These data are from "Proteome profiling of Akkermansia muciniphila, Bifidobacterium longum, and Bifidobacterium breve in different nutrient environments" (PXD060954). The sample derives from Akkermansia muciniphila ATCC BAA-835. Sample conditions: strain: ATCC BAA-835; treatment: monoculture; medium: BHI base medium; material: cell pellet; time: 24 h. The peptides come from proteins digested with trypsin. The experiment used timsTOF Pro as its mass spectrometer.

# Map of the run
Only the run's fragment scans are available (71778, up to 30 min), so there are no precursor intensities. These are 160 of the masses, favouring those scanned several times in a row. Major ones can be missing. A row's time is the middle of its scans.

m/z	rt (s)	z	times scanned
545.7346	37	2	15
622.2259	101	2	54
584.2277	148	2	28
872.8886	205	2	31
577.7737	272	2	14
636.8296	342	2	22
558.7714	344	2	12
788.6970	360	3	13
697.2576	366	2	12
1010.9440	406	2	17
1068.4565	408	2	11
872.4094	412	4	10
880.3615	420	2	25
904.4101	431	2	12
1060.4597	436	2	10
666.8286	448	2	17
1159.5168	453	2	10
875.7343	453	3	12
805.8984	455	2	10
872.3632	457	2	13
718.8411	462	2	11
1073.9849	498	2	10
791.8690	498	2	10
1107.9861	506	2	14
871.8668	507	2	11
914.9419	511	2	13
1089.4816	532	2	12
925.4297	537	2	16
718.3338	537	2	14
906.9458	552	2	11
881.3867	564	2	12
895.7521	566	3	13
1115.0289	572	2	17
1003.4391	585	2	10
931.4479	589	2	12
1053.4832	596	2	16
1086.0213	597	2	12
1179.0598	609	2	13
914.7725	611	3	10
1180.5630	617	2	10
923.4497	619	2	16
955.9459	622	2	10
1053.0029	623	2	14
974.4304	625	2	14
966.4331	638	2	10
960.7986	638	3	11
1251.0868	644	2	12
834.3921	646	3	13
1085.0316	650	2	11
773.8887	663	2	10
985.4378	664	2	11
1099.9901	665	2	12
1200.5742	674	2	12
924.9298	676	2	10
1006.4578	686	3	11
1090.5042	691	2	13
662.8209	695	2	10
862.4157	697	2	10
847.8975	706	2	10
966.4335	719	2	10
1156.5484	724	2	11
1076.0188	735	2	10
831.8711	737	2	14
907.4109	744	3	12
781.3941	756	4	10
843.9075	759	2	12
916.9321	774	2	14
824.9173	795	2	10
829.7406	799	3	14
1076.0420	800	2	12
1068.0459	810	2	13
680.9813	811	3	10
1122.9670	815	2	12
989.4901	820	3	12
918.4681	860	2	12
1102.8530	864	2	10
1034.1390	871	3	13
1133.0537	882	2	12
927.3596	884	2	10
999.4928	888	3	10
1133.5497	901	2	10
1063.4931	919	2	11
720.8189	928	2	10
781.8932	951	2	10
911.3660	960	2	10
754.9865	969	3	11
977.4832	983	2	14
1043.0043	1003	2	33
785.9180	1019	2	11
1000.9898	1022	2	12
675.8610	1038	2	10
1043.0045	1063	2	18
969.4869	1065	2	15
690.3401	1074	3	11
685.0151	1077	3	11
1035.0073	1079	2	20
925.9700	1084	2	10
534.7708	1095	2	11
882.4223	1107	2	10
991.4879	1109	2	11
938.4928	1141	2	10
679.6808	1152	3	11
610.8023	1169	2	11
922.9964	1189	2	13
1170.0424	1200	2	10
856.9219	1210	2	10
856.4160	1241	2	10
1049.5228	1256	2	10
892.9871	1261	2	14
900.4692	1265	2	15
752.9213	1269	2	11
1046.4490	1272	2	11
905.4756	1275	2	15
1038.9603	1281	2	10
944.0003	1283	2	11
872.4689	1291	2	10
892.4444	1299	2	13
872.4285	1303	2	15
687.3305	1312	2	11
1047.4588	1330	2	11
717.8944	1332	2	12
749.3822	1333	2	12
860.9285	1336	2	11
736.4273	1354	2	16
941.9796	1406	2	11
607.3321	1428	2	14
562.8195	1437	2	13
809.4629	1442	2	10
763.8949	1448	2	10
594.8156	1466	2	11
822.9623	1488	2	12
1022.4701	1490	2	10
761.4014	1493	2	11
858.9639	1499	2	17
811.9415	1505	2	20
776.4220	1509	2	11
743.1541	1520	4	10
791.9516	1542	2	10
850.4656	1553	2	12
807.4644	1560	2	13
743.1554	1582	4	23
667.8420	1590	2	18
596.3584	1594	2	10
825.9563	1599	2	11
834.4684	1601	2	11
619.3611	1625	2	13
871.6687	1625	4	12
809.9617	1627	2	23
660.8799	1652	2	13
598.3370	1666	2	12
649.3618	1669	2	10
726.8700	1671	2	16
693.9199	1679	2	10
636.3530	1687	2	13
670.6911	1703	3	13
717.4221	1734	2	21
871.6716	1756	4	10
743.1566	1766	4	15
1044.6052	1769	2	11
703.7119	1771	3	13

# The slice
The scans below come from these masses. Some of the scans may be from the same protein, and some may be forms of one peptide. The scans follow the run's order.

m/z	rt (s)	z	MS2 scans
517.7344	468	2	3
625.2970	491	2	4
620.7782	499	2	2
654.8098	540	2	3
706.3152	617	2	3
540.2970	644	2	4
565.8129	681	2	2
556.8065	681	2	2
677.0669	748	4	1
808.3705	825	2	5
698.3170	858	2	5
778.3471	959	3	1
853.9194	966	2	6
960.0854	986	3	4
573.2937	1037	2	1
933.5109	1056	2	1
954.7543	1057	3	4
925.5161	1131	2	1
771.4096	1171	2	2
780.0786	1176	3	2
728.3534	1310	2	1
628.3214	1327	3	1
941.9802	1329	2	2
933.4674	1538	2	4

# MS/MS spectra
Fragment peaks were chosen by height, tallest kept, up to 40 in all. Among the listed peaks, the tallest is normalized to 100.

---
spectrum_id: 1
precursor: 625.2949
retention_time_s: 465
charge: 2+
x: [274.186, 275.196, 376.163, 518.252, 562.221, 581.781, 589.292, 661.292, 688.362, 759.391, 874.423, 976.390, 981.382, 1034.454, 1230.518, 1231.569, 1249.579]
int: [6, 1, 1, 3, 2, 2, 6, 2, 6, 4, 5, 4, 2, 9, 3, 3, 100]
Leading candidate: SKC[Carbamidomethyl]DAVAEDVR (high)
From: Saccharopine dehydrogenase (Amuc_0148, B2ULU8)
Peak identities:
- y2+, 274.186
- b3+, 376.163
- y4+, 518.252
- b5+, 562.221
- y10++, 581.781
- y5+, 589.292
- b6+, 661.292
- y6+, 688.362
- y7+, 759.391
- y8+, 874.423
- b9+, 976.390
- y9+, 1034.454
- p+, 1249.579

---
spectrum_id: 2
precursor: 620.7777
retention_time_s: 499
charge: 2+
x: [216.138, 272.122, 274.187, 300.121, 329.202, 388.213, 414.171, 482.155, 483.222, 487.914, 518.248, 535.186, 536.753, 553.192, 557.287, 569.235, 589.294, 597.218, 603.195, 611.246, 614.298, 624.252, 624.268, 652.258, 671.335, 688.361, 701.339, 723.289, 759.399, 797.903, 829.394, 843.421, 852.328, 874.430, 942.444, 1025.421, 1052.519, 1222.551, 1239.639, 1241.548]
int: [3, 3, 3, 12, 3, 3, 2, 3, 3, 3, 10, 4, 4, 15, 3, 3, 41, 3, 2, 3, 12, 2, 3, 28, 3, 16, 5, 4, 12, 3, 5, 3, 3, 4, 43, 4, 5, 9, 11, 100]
Compared with scan 1, this peptide measures about 9.03 Da lighter. The peaks in common include scan 1's y2+, y5+, y6+, y7+ and y8+. Shifted by that mass: that scan's b5+ to 553.192, b6+ to 652.258, y9+ to 1025.421.
Leading candidate: SKC[Trioxidation]DAVAEDVR (fairly high)
From: Saccharopine dehydrogenase (Amuc_0148, B2ULU8)
Peak identities:
- y2+, 274.187
- b4+, 482.155
- b5-H2O+, 535.186
- b5+, 553.192
- y5+, 589.294
- a6+, 624.268
- b6+, 652.258
- y6-NH3+, 671.335
- y6+, 688.361
- b7+, 723.289
- y7+, 759.399
- y8+, 874.430
- y9+, 1025.421

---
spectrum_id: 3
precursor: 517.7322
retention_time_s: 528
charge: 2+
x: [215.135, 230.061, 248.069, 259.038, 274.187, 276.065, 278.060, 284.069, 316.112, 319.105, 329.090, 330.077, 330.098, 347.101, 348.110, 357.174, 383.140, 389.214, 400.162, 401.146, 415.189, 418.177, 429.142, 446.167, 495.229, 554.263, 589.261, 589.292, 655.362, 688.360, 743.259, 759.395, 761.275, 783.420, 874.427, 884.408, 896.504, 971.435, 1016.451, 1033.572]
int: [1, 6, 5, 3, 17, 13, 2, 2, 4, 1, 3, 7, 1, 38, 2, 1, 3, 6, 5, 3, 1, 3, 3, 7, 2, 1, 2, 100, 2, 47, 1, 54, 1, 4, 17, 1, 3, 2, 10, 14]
Relative to scan 1, the neutral mass is about 215.13 Da lighter. Recurring here: that scan's y2+, y5+, y6+, y7+ and y8+. Shifted by that mass: that scan's b5+ to 347.101 (b3+ here), b6+ to 446.167 (b4+ here), b9+ to 761.275 (b7+ here).
Leading candidate: C[Carbamidomethyl]DAVAEDVR (high)
From: Saccharopine dehydrogenase (Amuc_0148, B2ULU8)
Peak identities:
- a2+, 248.069
- y2+, 274.187
- b2+, 276.065
- int. AED, 316.112
- a3+, 319.105
- b3-H2O+, 329.090
- b3+, 347.101
- int. DAVA, 357.174
- y3+, 389.214
- a4+, 418.177
- b4+, 446.167
- y5+, 589.292
- y6+, 688.360
- b7-H2O+, 743.259
- y7+, 759.395
- b7+, 761.275
- y8+, 874.427

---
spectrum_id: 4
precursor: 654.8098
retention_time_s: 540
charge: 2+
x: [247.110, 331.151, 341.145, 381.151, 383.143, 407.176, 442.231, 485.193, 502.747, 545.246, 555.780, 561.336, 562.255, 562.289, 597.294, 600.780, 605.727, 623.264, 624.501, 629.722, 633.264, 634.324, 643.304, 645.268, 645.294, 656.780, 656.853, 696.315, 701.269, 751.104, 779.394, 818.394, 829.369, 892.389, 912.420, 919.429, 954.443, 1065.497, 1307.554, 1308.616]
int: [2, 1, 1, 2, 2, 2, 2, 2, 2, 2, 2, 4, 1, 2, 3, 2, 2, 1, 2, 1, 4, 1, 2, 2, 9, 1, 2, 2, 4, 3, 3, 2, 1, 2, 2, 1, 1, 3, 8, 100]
Leading candidate: no confident match

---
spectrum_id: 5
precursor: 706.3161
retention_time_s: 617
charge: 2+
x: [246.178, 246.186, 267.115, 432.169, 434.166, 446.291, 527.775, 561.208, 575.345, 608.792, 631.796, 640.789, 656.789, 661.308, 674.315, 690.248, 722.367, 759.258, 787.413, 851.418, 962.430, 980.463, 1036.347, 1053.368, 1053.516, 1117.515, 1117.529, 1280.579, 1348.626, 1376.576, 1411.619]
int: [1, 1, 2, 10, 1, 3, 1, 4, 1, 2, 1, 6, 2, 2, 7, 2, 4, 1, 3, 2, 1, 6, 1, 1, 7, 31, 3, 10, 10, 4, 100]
Leading candidate: MYHEEM[Oxidation]ESLVK (high)
From: Saccharopine dehydrogenase (Amuc_0148, B2ULU8)
Peak identities:
- y2+, 246.178
- a2+, 267.115
- b3+, 432.169
- y4+, 446.291
- b4+, 561.208
- y5+, 575.345
- y10-CH4SO++, 608.792
- y10-H2O++, 631.796
- y10++, 640.789
- p-CH4SO++, 674.315
- b5+, 690.248
- y6+, 722.367
- y7-CH4SO+, 787.413
- y7+, 851.418
- y8+, 980.463
- b8+, 1053.368
- y9-CH4SO+, 1053.516
- y9+, 1117.515
- y10+, 1280.579
- p+, 1411.619

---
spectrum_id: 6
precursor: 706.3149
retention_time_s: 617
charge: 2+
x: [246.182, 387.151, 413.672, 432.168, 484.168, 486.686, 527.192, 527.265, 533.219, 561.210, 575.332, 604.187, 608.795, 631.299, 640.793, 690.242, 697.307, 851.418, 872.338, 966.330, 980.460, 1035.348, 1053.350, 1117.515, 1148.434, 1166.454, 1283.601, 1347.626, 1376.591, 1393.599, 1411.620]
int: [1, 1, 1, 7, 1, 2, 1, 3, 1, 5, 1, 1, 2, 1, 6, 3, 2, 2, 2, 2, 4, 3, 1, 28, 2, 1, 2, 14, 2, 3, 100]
The same precursor as scan 5 and at about the same time. Recurring here: scan 5's b5+, b8+, y2+, y5+, y7+, y8+, y9+ and y10++.
Leading candidate: MYHEEM[Oxidation]ESLVK (high)
From: Saccharopine dehydrogenase (Amuc_0148, B2ULU8)
Peak identities:
- y2+, 246.182
- b3+, 432.168
- b8++, 527.192
- a4+, 533.219
- b4+, 561.210
- y5+, 575.332
- y10-CH4SO++, 608.795
- y10++, 640.793
- b5+, 690.242
- p-H2O++, 697.307
- y7+, 851.418
- b7+, 966.330
- y8+, 980.460
- b8-H2O+, 1035.348
- b8+, 1053.350
- y9+, 1117.515
- b9-H2O+, 1148.434
- b9+, 1166.454
- p+, 1411.620

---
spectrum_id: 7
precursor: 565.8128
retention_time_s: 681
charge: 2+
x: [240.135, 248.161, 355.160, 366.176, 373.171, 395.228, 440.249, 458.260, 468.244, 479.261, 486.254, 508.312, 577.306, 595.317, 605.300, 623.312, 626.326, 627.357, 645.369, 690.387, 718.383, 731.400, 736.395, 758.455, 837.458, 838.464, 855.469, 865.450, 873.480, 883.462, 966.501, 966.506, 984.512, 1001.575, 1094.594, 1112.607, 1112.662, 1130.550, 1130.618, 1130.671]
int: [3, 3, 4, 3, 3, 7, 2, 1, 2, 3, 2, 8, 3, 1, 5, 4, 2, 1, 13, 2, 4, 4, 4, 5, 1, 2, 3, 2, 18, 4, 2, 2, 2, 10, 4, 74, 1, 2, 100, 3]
Leading candidate: EKDIHLFTK (high)
From: NADH:flavin oxidoreductase/NADH oxidase (Amuc_1951, B2UNP8)
Peak identities:
- b2-H2O+, 240.135
- y2+, 248.161
- b3-H2O+, 355.160
- int. DIH, 366.176
- b3+, 373.171
- y3+, 395.228
- a4+, 458.260
- b4-H2O+, 468.244
- int. DIHL, 479.261
- b4+, 486.254
- y4+, 508.312
- a5+, 595.317
- b5-H2O+, 605.300
- b5+, 623.312
- y5-H2O+, 627.357
- y5+, 645.369
- b6-H2O+, 718.383
- b6+, 736.395
- y6+, 758.455
- y7-H2O+, 855.469
- b7-H2O+, 865.450
- y7+, 873.480
- b7+, 883.462
- b8-H2O+, 966.506
- b8+, 984.512
- y8+, 1001.575
- p+, 1130.618

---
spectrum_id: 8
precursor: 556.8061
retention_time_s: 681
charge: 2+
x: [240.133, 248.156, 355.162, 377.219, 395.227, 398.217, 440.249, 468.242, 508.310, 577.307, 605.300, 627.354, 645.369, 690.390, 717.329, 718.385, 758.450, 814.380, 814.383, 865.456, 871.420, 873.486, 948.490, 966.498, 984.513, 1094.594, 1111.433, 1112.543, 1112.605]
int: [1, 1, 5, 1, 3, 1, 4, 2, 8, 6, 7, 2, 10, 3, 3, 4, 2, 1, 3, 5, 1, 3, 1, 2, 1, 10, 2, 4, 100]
Relative to scan 7, this peptide measures about 18.01 Da lighter. The peaks in common include that scan's y2+, y3+, y4+, y5+, y6+ and y7+. Moved by the same mass: that scan's b3+ to 355.162, b4+ to 468.242, b5+ to 605.300, b6+ to 718.385, b7+ to 865.456.
Leading candidate: [Glu->pyro-Glu]-EKDIHLFTK (medium)
From: NADH:flavin oxidoreductase/NADH oxidase (Amuc_1951, B2UNP8), if the peptide is right
Peak identities:
- b2+, 240.133
- y2+, 248.156
- b3+, 355.162
- y3-H2O+, 377.219
- y3+, 395.227
- int. HLF, 398.217
- a4+, 440.249
- b4+, 468.242
- y4+, 508.310
- a5+, 577.307
- b5+, 605.300
- y5-H2O+, 627.354
- y5+, 645.369
- a6+, 690.390
- b6+, 718.385
- y6+, 758.450
- b7+, 865.456
- y7+, 873.486
- b8-H2O+, 948.490
- b8+, 966.498
- p+, 1112.605

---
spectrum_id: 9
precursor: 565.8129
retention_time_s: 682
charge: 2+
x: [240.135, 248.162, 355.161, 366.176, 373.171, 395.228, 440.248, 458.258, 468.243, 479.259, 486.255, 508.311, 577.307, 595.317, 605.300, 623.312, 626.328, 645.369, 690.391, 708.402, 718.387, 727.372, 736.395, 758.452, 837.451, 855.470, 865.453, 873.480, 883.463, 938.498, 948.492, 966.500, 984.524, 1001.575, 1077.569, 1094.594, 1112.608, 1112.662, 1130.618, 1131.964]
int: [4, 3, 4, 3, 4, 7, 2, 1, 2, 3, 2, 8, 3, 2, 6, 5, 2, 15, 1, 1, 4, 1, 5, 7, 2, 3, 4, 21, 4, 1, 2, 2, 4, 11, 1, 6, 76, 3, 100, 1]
Same precursor as scan 7 and at about the same time. Recurring here: that scan's b7+, y2+, y3+, y4+, y5+, y6+, y7+ and y8+.
Leading candidate: EKDIHLFTK (high)
From: NADH:flavin oxidoreductase/NADH oxidase (Amuc_1951, B2UNP8)
Peak identities:
- b2-H2O+, 240.135
- y2+, 248.162
- b3-H2O+, 355.161
- int. DIH, 366.176
- b3+, 373.171
- y3+, 395.228
- a4+, 458.258
- b4-H2O+, 468.243
- int. DIHL, 479.259
- b4+, 486.255
- y4+, 508.311
- a5+, 595.317
- b5-H2O+, 605.300
- b5+, 623.312
- y5+, 645.369
- a6+, 708.402
- b6-H2O+, 718.387
- b6+, 736.395
- y6+, 758.452
- y7-H2O+, 855.470
- b7-H2O+, 865.453
- y7+, 873.480
- b7+, 883.463
- b8-H2O+, 966.500
- y8+, 1001.575
- p+, 1130.618

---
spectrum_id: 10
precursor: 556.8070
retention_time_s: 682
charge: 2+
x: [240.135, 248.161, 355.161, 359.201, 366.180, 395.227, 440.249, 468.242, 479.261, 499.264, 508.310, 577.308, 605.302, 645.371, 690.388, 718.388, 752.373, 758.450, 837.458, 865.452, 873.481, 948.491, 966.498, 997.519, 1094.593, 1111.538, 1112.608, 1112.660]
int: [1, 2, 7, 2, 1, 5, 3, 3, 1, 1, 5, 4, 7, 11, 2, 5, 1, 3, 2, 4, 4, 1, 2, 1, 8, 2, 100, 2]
Compared with scan 7, the neutral mass is about 18.01 Da lighter. Recurring here: that scan's y2+, y3+, y4+, y5+, y6+ and y7+. Moved by the same mass: scan 7's b3+ to 355.161, b4+ to 468.242, b5+ to 605.302, b6+ to 718.388, b7+ to 865.452.
Leading candidate: [Glu->pyro-Glu]-EKDIHLFTK (medium)
From: NADH:flavin oxidoreductase/NADH oxidase (Amuc_1951, B2UNP8), if the peptide is right
Peak identities:
- b2+, 240.135
- y2+, 248.161
- b3+, 355.161
- y3+, 395.227
- a4+, 440.249
- b4+, 468.242
- int. DIHL, 479.261
- int. HLFT, 499.264
- y4+, 508.310
- a5+, 577.308
- b5+, 605.302
- y5+, 645.371
- a6+, 690.388
- b6+, 718.388
- y6+, 758.450
- a7+, 837.458
- b7+, 865.452
- y7+, 873.481
- b8-H2O+, 948.491
- b8+, 966.498
- p+, 1112.608

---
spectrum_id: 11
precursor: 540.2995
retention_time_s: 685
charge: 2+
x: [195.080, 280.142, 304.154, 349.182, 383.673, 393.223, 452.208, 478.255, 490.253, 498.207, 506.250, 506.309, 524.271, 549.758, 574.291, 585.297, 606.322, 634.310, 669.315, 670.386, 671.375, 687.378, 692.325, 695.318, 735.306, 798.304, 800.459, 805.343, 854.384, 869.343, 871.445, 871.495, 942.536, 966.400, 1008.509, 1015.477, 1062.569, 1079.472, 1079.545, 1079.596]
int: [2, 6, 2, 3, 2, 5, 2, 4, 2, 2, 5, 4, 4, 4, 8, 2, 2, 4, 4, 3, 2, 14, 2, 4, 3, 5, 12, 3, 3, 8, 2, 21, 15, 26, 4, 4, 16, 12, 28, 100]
Leading candidate: HAALLGNVER (high)
From: Pyruvate formate-lyase-activating enzyme (Amuc_1542, B2ULH6)
Peak identities:
- b3+, 280.142
- b4+, 393.223
- b5+, 506.309
- y5+, 574.291
- y6+, 687.378
- y7+, 800.459
- y8+, 871.495
- y9+, 942.536
- p+, 1079.596

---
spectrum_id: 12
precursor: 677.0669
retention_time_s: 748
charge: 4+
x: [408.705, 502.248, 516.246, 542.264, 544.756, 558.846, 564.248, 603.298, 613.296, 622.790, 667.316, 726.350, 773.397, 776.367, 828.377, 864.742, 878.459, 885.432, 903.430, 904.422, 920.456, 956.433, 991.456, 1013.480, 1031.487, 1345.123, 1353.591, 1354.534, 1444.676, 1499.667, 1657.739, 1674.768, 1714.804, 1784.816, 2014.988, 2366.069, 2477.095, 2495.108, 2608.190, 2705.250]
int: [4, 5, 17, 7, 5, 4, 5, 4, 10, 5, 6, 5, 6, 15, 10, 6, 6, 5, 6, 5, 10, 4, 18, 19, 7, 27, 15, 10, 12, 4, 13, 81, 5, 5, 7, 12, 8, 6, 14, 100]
Leading candidate: GQSEAEVQAIQDRFDAEQRENER (low)
From: Type III restriction protein res subunit (Amuc_1677, B2UM51), if the peptide is right
Peak identities:
- y8++, 516.246
- y14++, 903.430
- b10+, 1013.480
- y8+, 1031.487
- b15-NH3+, 1657.739
- b15+, 1674.768
- p+, 2705.250

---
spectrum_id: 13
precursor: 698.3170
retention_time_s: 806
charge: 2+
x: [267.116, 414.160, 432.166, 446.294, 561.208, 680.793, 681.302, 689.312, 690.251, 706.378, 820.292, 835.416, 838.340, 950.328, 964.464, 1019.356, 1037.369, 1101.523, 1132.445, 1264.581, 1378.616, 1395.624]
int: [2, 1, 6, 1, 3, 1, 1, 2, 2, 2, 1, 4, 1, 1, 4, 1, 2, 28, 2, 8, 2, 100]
Against scan 6, the neutral mass is about 16.00 Da lighter. The peaks in common include scan 6's b3+, b4+ and b5+. Shifted by that mass: that scan's b7+ to 950.328, b8+ to 1037.369, y7+ to 835.416, y8+ to 964.464, y9+ to 1101.523.
Leading candidate: MYHEEMESLVK (high)
From: Saccharopine dehydrogenase (Amuc_0148, B2ULU8)
Peak identities:
- a2+, 267.116
- b3-H2O+, 414.160
- b3+, 432.166
- y4+, 446.294
- b4+, 561.208
- p-H2O++, 689.312
- b5+, 690.251
- y6+, 706.378
- y7+, 835.416
- b7+, 950.328
- y8+, 964.464
- b8-H2O+, 1019.356
- b8+, 1037.369
- y9+, 1101.523
- b9-H2O+, 1132.445
- y10+, 1264.581
- p+, 1395.624

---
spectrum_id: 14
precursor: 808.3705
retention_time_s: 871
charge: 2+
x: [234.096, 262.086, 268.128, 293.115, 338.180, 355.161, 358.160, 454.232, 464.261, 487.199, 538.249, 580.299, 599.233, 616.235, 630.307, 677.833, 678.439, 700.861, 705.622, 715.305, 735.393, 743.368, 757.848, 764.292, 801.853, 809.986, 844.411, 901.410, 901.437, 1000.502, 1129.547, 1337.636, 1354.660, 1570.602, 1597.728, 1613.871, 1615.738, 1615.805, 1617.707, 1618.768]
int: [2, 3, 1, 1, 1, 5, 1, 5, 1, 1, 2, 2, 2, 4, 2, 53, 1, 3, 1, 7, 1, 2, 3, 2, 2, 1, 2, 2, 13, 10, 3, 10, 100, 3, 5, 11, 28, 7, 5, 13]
Leading candidate: TC[Carbamidomethyl]PQEVGTYEIYR (high)
From: Saccharopine dehydrogenase (Amuc_0148, B2ULU8)
Peak identities:
- b2+, 262.086
- y2+, 338.180
- int. PQE, 355.161
- b4+, 487.199
- y4+, 580.299
- b5+, 616.235
- y11++, 677.833
- b6+, 715.305
- y5+, 743.368
- y12++, 757.848
- y6+, 844.411
- y7+, 901.437
- y8+, 1000.502
- y9+, 1129.547
- y11-NH3+, 1337.636
- y11+, 1354.660
- p+, 1615.738

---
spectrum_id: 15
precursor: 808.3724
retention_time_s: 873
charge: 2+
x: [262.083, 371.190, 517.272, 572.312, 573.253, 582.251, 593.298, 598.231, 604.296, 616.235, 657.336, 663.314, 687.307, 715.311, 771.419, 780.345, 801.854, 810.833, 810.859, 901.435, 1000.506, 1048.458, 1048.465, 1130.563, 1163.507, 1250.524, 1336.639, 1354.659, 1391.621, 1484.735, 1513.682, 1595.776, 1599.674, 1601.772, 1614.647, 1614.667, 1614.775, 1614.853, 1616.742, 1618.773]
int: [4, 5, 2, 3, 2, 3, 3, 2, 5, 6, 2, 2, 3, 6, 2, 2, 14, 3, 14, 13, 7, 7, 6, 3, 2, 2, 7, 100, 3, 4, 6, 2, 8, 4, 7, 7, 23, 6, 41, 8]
Same precursor as scan 14 and at about the same time. Recurring here: scan 14's b2+, b5+, b6+, y7+, y8+ and y11+.
Leading candidate: TC[Carbamidomethyl]PQEVGTYEIYR (medium)
From: Saccharopine dehydrogenase (Amuc_0148, B2ULU8), if the peptide is right
Peak identities:
- b2+, 262.083
- b5-H2O+, 598.231
- b5+, 616.235
- a6+, 687.307
- b6+, 715.311
- y7+, 901.435
- y8+, 1000.506
- y11-H2O+, 1336.639
- y11+, 1354.659

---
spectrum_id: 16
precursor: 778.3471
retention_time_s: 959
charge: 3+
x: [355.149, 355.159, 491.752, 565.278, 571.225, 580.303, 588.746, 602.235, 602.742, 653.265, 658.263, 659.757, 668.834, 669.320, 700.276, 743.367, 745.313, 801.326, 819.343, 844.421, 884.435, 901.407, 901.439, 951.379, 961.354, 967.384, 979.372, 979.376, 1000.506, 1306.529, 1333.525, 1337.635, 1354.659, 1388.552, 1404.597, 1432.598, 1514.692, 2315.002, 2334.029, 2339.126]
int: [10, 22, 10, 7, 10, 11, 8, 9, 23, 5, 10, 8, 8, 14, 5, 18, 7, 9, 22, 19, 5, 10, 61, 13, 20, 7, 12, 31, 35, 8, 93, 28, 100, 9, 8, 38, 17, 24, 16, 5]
Relative to scan 14, this peptide measures about 717.29 Da heavier. The peaks in common include scan 14's y4+, y5+, y6+, y7+, y8+ and y11+. Moved by the same mass: scan 14's b2+ to 979.376 (b8+ here), b5+ to 1333.525 (b11+ here), b6+ to 1432.598 (b12+ here).
Leading candidate: SMHQSFTC[Carbamidomethyl]PQEVGTYEIYR (high)
From: Saccharopine dehydrogenase (Amuc_0148, B2ULU8)
Peak identities:
- int. PQE, 355.159
- y8-H2O++, 491.752
- y9++, 565.278
- b5+, 571.225
- y4+, 580.303
- b10++, 602.742
- b11-H2O++, 658.263
- y11-H2O++, 668.834
- y11-NH3++, 669.320
- b6-H2O+, 700.276
- y5+, 743.367
- b13++, 745.313
- b7-H2O+, 801.326
- b7+, 819.343
- y6+, 844.421
- y7+, 901.439
- a8+, 951.379
- b8-H2O+, 961.354
- b8+, 979.376
- y8+, 1000.506
- b11+, 1333.525
- y11-NH3+, 1337.635
- y11+, 1354.659
- a12+, 1404.597
- b12+, 1432.598
- y12+, 1514.692

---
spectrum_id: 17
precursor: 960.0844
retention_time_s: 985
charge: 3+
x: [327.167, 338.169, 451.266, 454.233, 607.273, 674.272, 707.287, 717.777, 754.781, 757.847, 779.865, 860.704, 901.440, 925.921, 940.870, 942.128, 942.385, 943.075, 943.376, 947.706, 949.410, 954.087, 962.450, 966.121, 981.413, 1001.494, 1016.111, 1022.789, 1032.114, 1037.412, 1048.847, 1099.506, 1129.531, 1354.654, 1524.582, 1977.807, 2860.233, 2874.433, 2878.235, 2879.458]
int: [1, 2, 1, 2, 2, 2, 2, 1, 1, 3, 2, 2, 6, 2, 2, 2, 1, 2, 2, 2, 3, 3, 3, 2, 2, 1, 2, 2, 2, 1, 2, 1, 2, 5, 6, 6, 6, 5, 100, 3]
Against scan 16, the neutral mass is about 545.21 Da heavier. Recurring here: scan 16's y7+ and y11+. Shifted by that mass: that scan's b8+ to 1524.582 (b13+ here), b12+ to 1977.807 (b17+ here).
Leading candidate: ETSPMSMHQSFTC[Carbamidomethyl]PQEVGTYEIYR (low)
Peak identities:
- y3+, 451.266
- b12-NH3++, 674.272
- y12++, 757.847
- y7+, 901.440
- p-H2O+++, 954.087
- y9+, 1129.531
- y11+, 1354.654
- b13+, 1524.582
- b17+, 1977.807
- p+, 2878.235

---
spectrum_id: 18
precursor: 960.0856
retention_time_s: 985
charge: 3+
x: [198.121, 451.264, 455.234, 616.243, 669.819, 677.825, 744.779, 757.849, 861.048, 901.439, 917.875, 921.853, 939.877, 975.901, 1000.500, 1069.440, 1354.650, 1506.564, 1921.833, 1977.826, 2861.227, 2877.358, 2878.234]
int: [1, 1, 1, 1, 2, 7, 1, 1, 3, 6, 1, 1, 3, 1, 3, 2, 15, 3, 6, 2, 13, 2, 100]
Compared with scan 16, this peptide measures about 545.22 Da heavier. Recurring here: that scan's y7+, y8+ and y11+. Moved by the same mass: that scan's b12+ to 1977.826 (b17+ here).
Leading candidate: ETSPMSMHQSFTC[Carbamidomethyl]PQEVGTYEIYR (low)
Peak identities:
- y3+, 451.264
- y11++, 677.825
- y12++, 757.849
- y7+, 901.439
- b16++, 939.877
- y8+, 1000.500
- y11+, 1354.650
- b13-H2O+, 1506.564
- b17+, 1977.826
- p+, 2878.234

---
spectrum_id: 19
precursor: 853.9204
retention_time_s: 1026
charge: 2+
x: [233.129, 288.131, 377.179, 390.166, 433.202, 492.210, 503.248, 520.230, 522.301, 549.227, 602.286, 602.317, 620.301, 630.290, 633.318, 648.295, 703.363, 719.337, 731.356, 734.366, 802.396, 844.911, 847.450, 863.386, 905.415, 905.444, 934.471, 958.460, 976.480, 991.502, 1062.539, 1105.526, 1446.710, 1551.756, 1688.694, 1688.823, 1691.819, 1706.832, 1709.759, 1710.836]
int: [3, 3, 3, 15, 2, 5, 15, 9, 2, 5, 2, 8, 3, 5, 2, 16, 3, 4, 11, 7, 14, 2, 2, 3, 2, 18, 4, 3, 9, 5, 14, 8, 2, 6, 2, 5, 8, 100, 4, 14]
Leading candidate: no reliable match

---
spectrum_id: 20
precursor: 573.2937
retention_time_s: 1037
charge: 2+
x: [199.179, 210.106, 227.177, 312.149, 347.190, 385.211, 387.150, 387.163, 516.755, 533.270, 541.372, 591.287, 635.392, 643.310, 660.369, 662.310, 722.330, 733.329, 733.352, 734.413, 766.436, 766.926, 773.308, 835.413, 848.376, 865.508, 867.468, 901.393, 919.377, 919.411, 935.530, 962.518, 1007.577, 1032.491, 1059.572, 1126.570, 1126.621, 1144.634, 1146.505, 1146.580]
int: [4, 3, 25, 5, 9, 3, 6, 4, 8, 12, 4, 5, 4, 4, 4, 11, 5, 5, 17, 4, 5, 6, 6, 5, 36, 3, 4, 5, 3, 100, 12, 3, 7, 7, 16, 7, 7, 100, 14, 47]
Leading candidate: LLADAEWAEK (high)
From: NADH:flavin oxidoreductase/NADH oxidase (Amuc_1951, B2UNP8)
Peak identities:
- a2+, 199.179
- b2+, 227.177
- y3+, 347.190
- int. ADAE, 387.150
- int. AEW, 387.163
- y9++, 516.755
- y4+, 533.270
- y5+, 662.310
- y6+, 733.352
- y7+, 848.376
- y8-H2O+, 901.393
- y8+, 919.411
- y9+, 1032.491

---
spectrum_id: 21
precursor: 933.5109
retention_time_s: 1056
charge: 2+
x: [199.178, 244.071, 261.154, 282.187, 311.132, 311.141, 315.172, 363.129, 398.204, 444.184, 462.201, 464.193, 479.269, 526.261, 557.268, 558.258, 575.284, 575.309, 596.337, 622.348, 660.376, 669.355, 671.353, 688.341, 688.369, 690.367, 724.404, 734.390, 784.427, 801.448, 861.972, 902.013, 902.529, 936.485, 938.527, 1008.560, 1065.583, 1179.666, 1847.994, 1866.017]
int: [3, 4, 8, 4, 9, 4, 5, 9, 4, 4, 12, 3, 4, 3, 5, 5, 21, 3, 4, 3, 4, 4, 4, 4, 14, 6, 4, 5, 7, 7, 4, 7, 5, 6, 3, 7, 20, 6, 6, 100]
Leading candidate: M[Oxidation]NTVLIIGAGGVGHVVANK (fairly high)
From: Saccharopine dehydrogenase (Amuc_0148, B2ULU8)
Peak identities:
- b2-H2O+, 244.071
- y2+, 261.154
- y3-NH3+, 315.172
- b3+, 363.129
- b4-CH4SO+, 398.204
- b4-H2O+, 444.184
- b4+, 462.201
- b5-H2O+, 557.268
- b5-NH3+, 558.258
- b5+, 575.284
- a6+, 660.376
- b6-NH3+, 671.353
- b6+, 688.369
- y7+, 724.404
- b7-NH3+, 784.427
- b7+, 801.448
- y11+, 1008.560
- y12+, 1065.583
- p+, 1866.017

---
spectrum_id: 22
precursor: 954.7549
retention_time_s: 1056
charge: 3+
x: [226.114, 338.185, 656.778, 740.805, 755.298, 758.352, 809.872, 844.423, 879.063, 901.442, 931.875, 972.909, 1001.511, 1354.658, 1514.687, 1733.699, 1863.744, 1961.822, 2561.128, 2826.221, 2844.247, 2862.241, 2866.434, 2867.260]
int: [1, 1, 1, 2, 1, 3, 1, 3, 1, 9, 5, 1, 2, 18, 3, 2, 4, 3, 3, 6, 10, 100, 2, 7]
Relative to scan 16, the neutral mass is about 529.22 Da heavier. Recurring here: scan 16's y6+, y7+, y11+ and y12+. Moved by the same mass: scan 16's b12+ to 1961.822 (b17+ here).
Leading candidate: ETAPMSMHQSFTC[Carbamidomethyl]PQEVGTYEIYR (fairly high)
From: Saccharopine dehydrogenase (Amuc_0148, B2ULU8)
Peak identities:
- y2+, 338.185
- y6+, 844.423
- y7+, 901.442
- b16++, 931.875
- b17-NH3++, 972.909
- y11+, 1354.658
- y12+, 1514.687
- b15+, 1733.699
- b17+, 1961.822
- y21+, 2561.128
- p+, 2862.241

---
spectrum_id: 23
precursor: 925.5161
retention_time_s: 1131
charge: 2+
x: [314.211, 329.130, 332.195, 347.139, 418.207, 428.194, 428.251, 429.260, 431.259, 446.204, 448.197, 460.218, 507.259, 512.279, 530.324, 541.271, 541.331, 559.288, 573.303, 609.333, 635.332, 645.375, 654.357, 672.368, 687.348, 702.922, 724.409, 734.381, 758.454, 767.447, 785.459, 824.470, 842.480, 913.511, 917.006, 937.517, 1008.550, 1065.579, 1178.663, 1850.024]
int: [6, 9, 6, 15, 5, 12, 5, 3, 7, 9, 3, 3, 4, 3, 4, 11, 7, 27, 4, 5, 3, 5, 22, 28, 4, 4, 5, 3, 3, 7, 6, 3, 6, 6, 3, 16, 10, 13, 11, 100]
Compared with scan 21, the neutral mass is about 15.99 Da lighter. The peaks in common include scan 21's y7+, y11+ and y12+. Moved by the same mass: that scan's b3+ to 347.139, b4+ to 446.204, b5+ to 559.288, b6+ to 672.368, b7+ to 785.459.
Leading candidate: MNTVLIIGAGGVGHVVANK (high)
From: Saccharopine dehydrogenase (Amuc_0148, B2ULU8)
Peak identities:
- b3-H2O+, 329.130
- y3+, 332.195
- b3+, 347.139
- b4-H2O+, 428.194
- int. NTVL, 428.251
- y4+, 431.259
- b4+, 446.204
- y5+, 530.324
- b5-H2O+, 541.271
- b5+, 559.288
- b6-H2O+, 654.357
- b6+, 672.368
- y15++, 702.922
- y7+, 724.409
- b7-H2O+, 767.447
- b7+, 785.459
- b8-H2O+, 824.470
- b8+, 842.480
- b9+, 913.511
- p-NH3++, 917.006
- y10+, 937.517
- y11+, 1008.550
- y12+, 1065.579
- y13+, 1178.663
- p+, 1850.024

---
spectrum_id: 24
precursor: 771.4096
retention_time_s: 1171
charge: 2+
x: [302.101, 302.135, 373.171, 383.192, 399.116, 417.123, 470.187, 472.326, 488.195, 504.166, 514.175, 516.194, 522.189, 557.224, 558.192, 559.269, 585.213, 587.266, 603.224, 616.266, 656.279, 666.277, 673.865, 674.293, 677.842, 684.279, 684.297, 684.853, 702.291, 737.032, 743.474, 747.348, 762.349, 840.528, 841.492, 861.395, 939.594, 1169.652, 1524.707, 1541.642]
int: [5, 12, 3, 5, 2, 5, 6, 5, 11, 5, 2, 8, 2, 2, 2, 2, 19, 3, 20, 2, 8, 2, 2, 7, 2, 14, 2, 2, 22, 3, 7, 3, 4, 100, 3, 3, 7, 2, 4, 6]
Leading candidate: SVDADDVPATVALIR (high)
From: Saccharopine dehydrogenase (Amuc_0148, B2ULU8)
Peak identities:
- b3+, 302.135
- b4+, 373.171
- int. DVPA, 383.192
- int. DADD, 417.123
- b5-H2O+, 470.187
- y4+, 472.326
- b5+, 488.195
- b6-H2O+, 585.213
- b6+, 603.224
- a7+, 674.293
- b7-H2O+, 684.279
- b7+, 702.291
- y7+, 743.474
- y8+, 840.528
- y9+, 939.594
- y11+, 1169.652

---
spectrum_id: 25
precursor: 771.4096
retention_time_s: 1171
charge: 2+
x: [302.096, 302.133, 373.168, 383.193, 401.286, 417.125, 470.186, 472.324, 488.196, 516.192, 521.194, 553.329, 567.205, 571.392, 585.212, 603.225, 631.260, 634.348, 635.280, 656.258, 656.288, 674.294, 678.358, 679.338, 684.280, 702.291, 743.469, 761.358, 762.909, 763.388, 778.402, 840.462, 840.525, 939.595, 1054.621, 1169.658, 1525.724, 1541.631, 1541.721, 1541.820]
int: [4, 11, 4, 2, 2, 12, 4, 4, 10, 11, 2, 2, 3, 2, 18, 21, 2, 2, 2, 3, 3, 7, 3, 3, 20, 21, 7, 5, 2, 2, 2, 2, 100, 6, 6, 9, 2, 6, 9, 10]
Same precursor as scan 24 and at about the same time. Recurring here: scan 24's b5+, b6+, b7+, y4+, y7+, y8+, y9+ and y11+.
Leading candidate: SVDADDVPATVALIR (high)
From: Saccharopine dehydrogenase (Amuc_0148, B2ULU8)
Peak identities:
- int. DAD, 302.096
- b3+, 302.133
- b4+, 373.168
- int. DVPA, 383.193
- y3+, 401.286
- int. DADD, 417.125
- b5-H2O+, 470.186
- y4+, 472.324
- b5+, 488.196
- int. PATVAL, 553.329
- y5+, 571.392
- b6-H2O+, 585.212
- b6+, 603.225
- a7+, 674.294
- y13++, 678.358
- b7-H2O+, 684.280
- b7+, 702.291
- y7+, 743.469
- y8+, 840.525
- y9+, 939.595
- y10+, 1054.621
- y11+, 1169.658
- p+, 1541.820

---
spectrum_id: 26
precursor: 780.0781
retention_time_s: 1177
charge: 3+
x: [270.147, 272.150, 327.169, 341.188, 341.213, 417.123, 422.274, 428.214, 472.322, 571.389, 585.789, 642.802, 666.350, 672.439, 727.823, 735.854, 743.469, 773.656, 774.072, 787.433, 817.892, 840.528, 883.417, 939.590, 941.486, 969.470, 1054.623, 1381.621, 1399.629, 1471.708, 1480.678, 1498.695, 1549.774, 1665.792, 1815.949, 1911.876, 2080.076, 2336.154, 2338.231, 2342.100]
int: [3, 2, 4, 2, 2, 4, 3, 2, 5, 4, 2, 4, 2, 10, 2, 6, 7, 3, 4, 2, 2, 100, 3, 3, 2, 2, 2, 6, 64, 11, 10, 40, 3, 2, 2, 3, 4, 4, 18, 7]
Compared with scan 24, the neutral mass is about 796.41 Da heavier. Recurring here: scan 24's y4+, y7+, y8+ and y9+. Shifted by that mass: that scan's b6+ to 1399.629 (b14+ here), b7+ to 1498.695 (b15+ here).
Leading candidate: TGVSITTHSVDADDVPATVALIR (fairly high)
From: Saccharopine dehydrogenase (Amuc_0148, B2ULU8)
Peak identities:
- b4-H2O+, 327.169
- int. DADD, 417.123
- y4+, 472.322
- y5+, 571.389
- b13++, 642.802
- y6+, 672.439
- y7+, 743.469
- p-H2O+++, 774.072
- y8+, 840.528
- y9+, 939.590
- b20++, 969.470
- y10+, 1054.623
- b14-H2O+, 1381.621
- b14+, 1399.629
- b15-H2O+, 1480.678
- b15+, 1498.695

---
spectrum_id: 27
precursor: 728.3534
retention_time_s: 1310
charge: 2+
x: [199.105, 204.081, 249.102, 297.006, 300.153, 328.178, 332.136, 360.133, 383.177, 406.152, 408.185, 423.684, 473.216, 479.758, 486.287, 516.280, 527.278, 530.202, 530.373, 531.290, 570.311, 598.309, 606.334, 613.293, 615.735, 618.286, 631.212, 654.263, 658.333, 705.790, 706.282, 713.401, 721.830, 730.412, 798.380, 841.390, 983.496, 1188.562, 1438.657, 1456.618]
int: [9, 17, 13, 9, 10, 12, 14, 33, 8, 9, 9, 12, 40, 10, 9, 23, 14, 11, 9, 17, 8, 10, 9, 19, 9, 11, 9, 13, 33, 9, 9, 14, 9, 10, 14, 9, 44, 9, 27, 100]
Leading candidate: C[Carbamidomethyl]AQLPDIFQNIH (low)
From: Saccharopine dehydrogenase (Amuc_0148, B2ULU8), if the peptide is right
Peak identities:
- a2+, 204.081
- a3+, 332.136
- b3+, 360.133
- b4+, 473.216
- y5+, 658.333
- b7+, 798.380
- y8+, 983.496

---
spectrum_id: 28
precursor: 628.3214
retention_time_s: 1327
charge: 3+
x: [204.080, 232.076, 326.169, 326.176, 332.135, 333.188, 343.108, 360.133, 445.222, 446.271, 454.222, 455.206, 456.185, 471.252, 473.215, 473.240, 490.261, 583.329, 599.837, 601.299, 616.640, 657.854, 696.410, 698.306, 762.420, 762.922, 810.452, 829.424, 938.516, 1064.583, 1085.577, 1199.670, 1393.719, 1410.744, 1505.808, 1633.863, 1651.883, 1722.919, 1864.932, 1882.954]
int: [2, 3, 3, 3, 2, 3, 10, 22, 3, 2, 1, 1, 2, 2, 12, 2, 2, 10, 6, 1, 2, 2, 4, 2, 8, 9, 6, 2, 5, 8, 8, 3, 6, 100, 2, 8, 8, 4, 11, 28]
Leading candidate: C[Carbamidomethyl]AQLPDIFQNIHLASR (high)
From: Saccharopine dehydrogenase (Amuc_0148, B2ULU8)
Peak identities:
- a2+, 204.080
- b2+, 232.076
- int. LPD, 326.169
- a3+, 332.135
- y3+, 333.188
- b3-NH3+, 343.108
- b3+, 360.133
- a4+, 445.222
- y4+, 446.271
- b4-H2O+, 455.206
- b4-NH3+, 456.185
- b4+, 473.215
- int. PDIF, 473.240
- y5+, 583.329
- y10++, 599.837
- int. PDIFQ, 601.299
- y6+, 696.410
- y13++, 762.420
- y13++ iso1, 762.922
- y7+, 810.452
- y8+, 938.516
- y9+, 1085.577
- y12-NH3+, 1393.719
- y12+, 1410.744
- y13-H2O+, 1505.808
- y14-H2O+, 1633.863
- y14+, 1651.883
- y15+, 1722.919
- p+, 1882.954

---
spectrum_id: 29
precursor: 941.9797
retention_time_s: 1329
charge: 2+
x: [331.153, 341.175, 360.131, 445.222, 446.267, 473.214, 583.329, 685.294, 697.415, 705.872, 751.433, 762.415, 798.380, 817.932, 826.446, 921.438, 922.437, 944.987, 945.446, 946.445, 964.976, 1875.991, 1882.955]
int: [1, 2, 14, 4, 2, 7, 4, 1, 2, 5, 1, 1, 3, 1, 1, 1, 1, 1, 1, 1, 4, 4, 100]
The same neutral mass as scan 28, in a different charge state and at about the same time. Recurring here: that scan's b3+, b4+, y4+, y5+ and y13++.
Leading candidate: C[Carbamidomethyl]AQLPDIFQNIHLASR (high)
From: Saccharopine dehydrogenase (Amuc_0148, B2ULU8)
Peak identities:
- b3+, 360.131
- a4+, 445.222
- y4+, 446.267
- b4+, 473.214
- y5+, 583.329
- b6+, 685.294
- y12++, 705.872
- y13++, 762.415
- b7+, 798.380
- y14-NH3++, 817.932
- y14++, 826.446
- b8+, 945.446
- p+, 1882.955

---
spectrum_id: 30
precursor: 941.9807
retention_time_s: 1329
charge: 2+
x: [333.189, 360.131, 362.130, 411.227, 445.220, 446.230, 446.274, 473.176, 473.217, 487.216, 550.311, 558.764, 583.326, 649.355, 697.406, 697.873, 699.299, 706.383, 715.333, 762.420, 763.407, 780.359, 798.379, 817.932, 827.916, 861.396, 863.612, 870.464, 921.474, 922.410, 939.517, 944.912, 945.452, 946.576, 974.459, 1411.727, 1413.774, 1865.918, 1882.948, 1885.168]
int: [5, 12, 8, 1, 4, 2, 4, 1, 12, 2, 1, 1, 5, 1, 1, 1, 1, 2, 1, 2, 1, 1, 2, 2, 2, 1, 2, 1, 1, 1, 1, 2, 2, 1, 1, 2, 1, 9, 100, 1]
Same precursor as scan 29 and at about the same time. Shared peaks include scan 29's b3+, b4+, b7+, b8+, y4+, y5+ and y13++.
Leading candidate: C[Carbamidomethyl]AQLPDIFQNIHLASR (fairly high)
From: Saccharopine dehydrogenase (Amuc_0148, B2ULU8)
Peak identities:
- y3+, 333.189
- b3+, 360.131
- a4+, 445.220
- y4+, 446.274
- b4+, 473.217
- y5+, 583.326
- y13++, 762.420
- b7-H2O+, 780.359
- b7+, 798.379
- y14-NH3++, 817.932
- y8-NH3+, 921.474
- b8+, 945.452
- p+, 1882.948

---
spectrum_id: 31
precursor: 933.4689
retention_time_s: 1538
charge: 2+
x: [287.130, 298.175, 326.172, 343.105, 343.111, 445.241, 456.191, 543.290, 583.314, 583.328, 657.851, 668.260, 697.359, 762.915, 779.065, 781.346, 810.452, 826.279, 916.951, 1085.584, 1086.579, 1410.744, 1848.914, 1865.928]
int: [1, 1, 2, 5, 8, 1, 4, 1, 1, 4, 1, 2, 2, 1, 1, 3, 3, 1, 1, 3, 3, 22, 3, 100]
Leading candidate: C[Carbamidomethyl]AQ[Ammonia-loss]LPDIFQNIHLASR (low)
From: Saccharopine dehydrogenase (Amuc_0148, B2ULU8), if the peptide is right
Peak identities:
- int. LPD, 326.172
- b3+, 343.105
- b4+, 456.191
- y9++, 543.290
- y5+, 583.328
- b6+, 668.260
- y12-NH3++, 697.359
- b7+, 781.346
- y7+, 810.452
- y9+, 1085.584
- y9+ iso1, 1086.579
- y12+, 1410.744
- p+, 1865.928

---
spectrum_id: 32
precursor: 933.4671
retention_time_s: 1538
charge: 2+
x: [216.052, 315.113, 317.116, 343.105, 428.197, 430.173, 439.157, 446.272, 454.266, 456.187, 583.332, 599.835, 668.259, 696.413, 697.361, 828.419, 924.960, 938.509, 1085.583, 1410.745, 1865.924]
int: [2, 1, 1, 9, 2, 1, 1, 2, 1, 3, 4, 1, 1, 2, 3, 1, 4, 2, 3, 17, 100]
Against scan 28, this peptide measures about 17.02 Da lighter. Recurring here: scan 28's y4+, y5+, y6+, y8+, y9+, y10++ and y12+. Shifted by that mass: that scan's b3+ to 343.105, b4+ to 456.187.
Leading candidate: C[Carbamidomethyl]AQ[Ammonia-loss]LPDIFQNIHLASR (medium)
From: Saccharopine dehydrogenase (Amuc_0148, B2ULU8), if the peptide is right
Peak identities:
- a3+, 315.113
- b3+, 343.105
- a4+, 428.197
- b4-NH3+, 439.157
- y4+, 446.272
- b4+, 456.187
- y5+, 583.332
- y10++, 599.835
- b6+, 668.259
- y6+, 696.413
- y12-NH3++, 697.361
- p-NH3++, 924.960
- y8+, 938.509
- y9+, 1085.583
- y12+, 1410.745
- p+, 1865.924

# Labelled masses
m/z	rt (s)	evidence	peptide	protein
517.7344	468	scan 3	C[Carbamidomethyl]DAVAEDVR	Saccharopine dehydrogenase (B2ULU8)
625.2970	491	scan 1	SKC[Carbamidomethyl]DAVAEDVR	Saccharopine dehydrogenase (B2ULU8)
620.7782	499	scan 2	SKC[Trioxidation]DAVAEDVR	Saccharopine dehydrogenase (B2ULU8)
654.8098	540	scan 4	no label	-
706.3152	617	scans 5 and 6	MYHEEM[Oxidation]ESLVK	Saccharopine dehydrogenase (B2ULU8)
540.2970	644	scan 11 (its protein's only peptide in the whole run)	HAALLGNVER	Pyruvate formate-lyase-activating enzyme (B2ULH6) (rests on one peptide)
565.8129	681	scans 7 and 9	EKDIHLFTK	NADH:flavin oxidoreductase/NADH oxidase (B2UNP8)
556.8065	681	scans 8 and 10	[Glu->pyro-Glu]-EKDIHLFTK (uncertain)	NADH:flavin oxidoreductase/NADH oxidase (B2UNP8), if the peptide is right
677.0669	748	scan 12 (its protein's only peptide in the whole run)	GQSEAEVQAIQDRFDAEQRENER (uncertain)	Type III restriction protein res subunit (B2UM51), if the peptide is right (rests on one peptide)
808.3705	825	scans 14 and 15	TC[Carbamidomethyl]PQEVGTYEIYR	Saccharopine dehydrogenase (B2ULU8)
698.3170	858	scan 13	MYHEEMESLVK	Saccharopine dehydrogenase (B2ULU8)
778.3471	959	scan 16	SMHQSFTC[Carbamidomethyl]PQEVGTYEIYR	Saccharopine dehydrogenase (B2ULU8)
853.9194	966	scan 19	no label	-
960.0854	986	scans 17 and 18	ETSPMSMHQSFTC[Carbamidomethyl]PQEVGTYEIYR (uncertain)	-
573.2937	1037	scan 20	LLADAEWAEK	NADH:flavin oxidoreductase/NADH oxidase (B2UNP8)
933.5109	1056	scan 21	M[Oxidation]NTVLIIGAGGVGHVVANK	Saccharopine dehydrogenase (B2ULU8)
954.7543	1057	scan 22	ETAPMSMHQSFTC[Carbamidomethyl]PQEVGTYEIYR	Saccharopine dehydrogenase (B2ULU8)
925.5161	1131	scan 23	MNTVLIIGAGGVGHVVANK	Saccharopine dehydrogenase (B2ULU8)
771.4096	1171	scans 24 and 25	SVDADDVPATVALIR	Saccharopine dehydrogenase (B2ULU8)
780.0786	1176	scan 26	TGVSITTHSVDADDVPATVALIR	Saccharopine dehydrogenase (B2ULU8)
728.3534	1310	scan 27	C[Carbamidomethyl]AQLPDIFQNIH (uncertain)	Saccharopine dehydrogenase (B2ULU8), if the peptide is right
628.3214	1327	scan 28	C[Carbamidomethyl]AQLPDIFQNIHLASR	Saccharopine dehydrogenase (B2ULU8)
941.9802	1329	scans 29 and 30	C[Carbamidomethyl]AQLPDIFQNIHLASR	Saccharopine dehydrogenase (B2ULU8)
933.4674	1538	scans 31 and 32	C[Carbamidomethyl]AQ[Ammonia-loss]LPDIFQNIHLASR (uncertain)	Saccharopine dehydrogenase (B2ULU8), if the peptide is right

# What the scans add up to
- Scans 1, 2, 3, 5, 6, 13, 14, 16, 21, 22, 23, 24, 25, 26, 28, 29 and 30: 10 peptides of Saccharopine dehydrogenase (Amuc_0148, B2ULU8). These scans cover residues 1-35, 38-48, 51-73 and 206-240 of its 409 residues. Scans 15, 27, 31 and 32 may belong here too.
- Scans 7, 9 and 20: 2 peptides of NADH:flavin oxidoreductase/NADH oxidase (Amuc_1951, B2UNP8). These scans cover residues 337-346 and 352-360 of its 367 residues. Scans 8 and 10 may belong here too.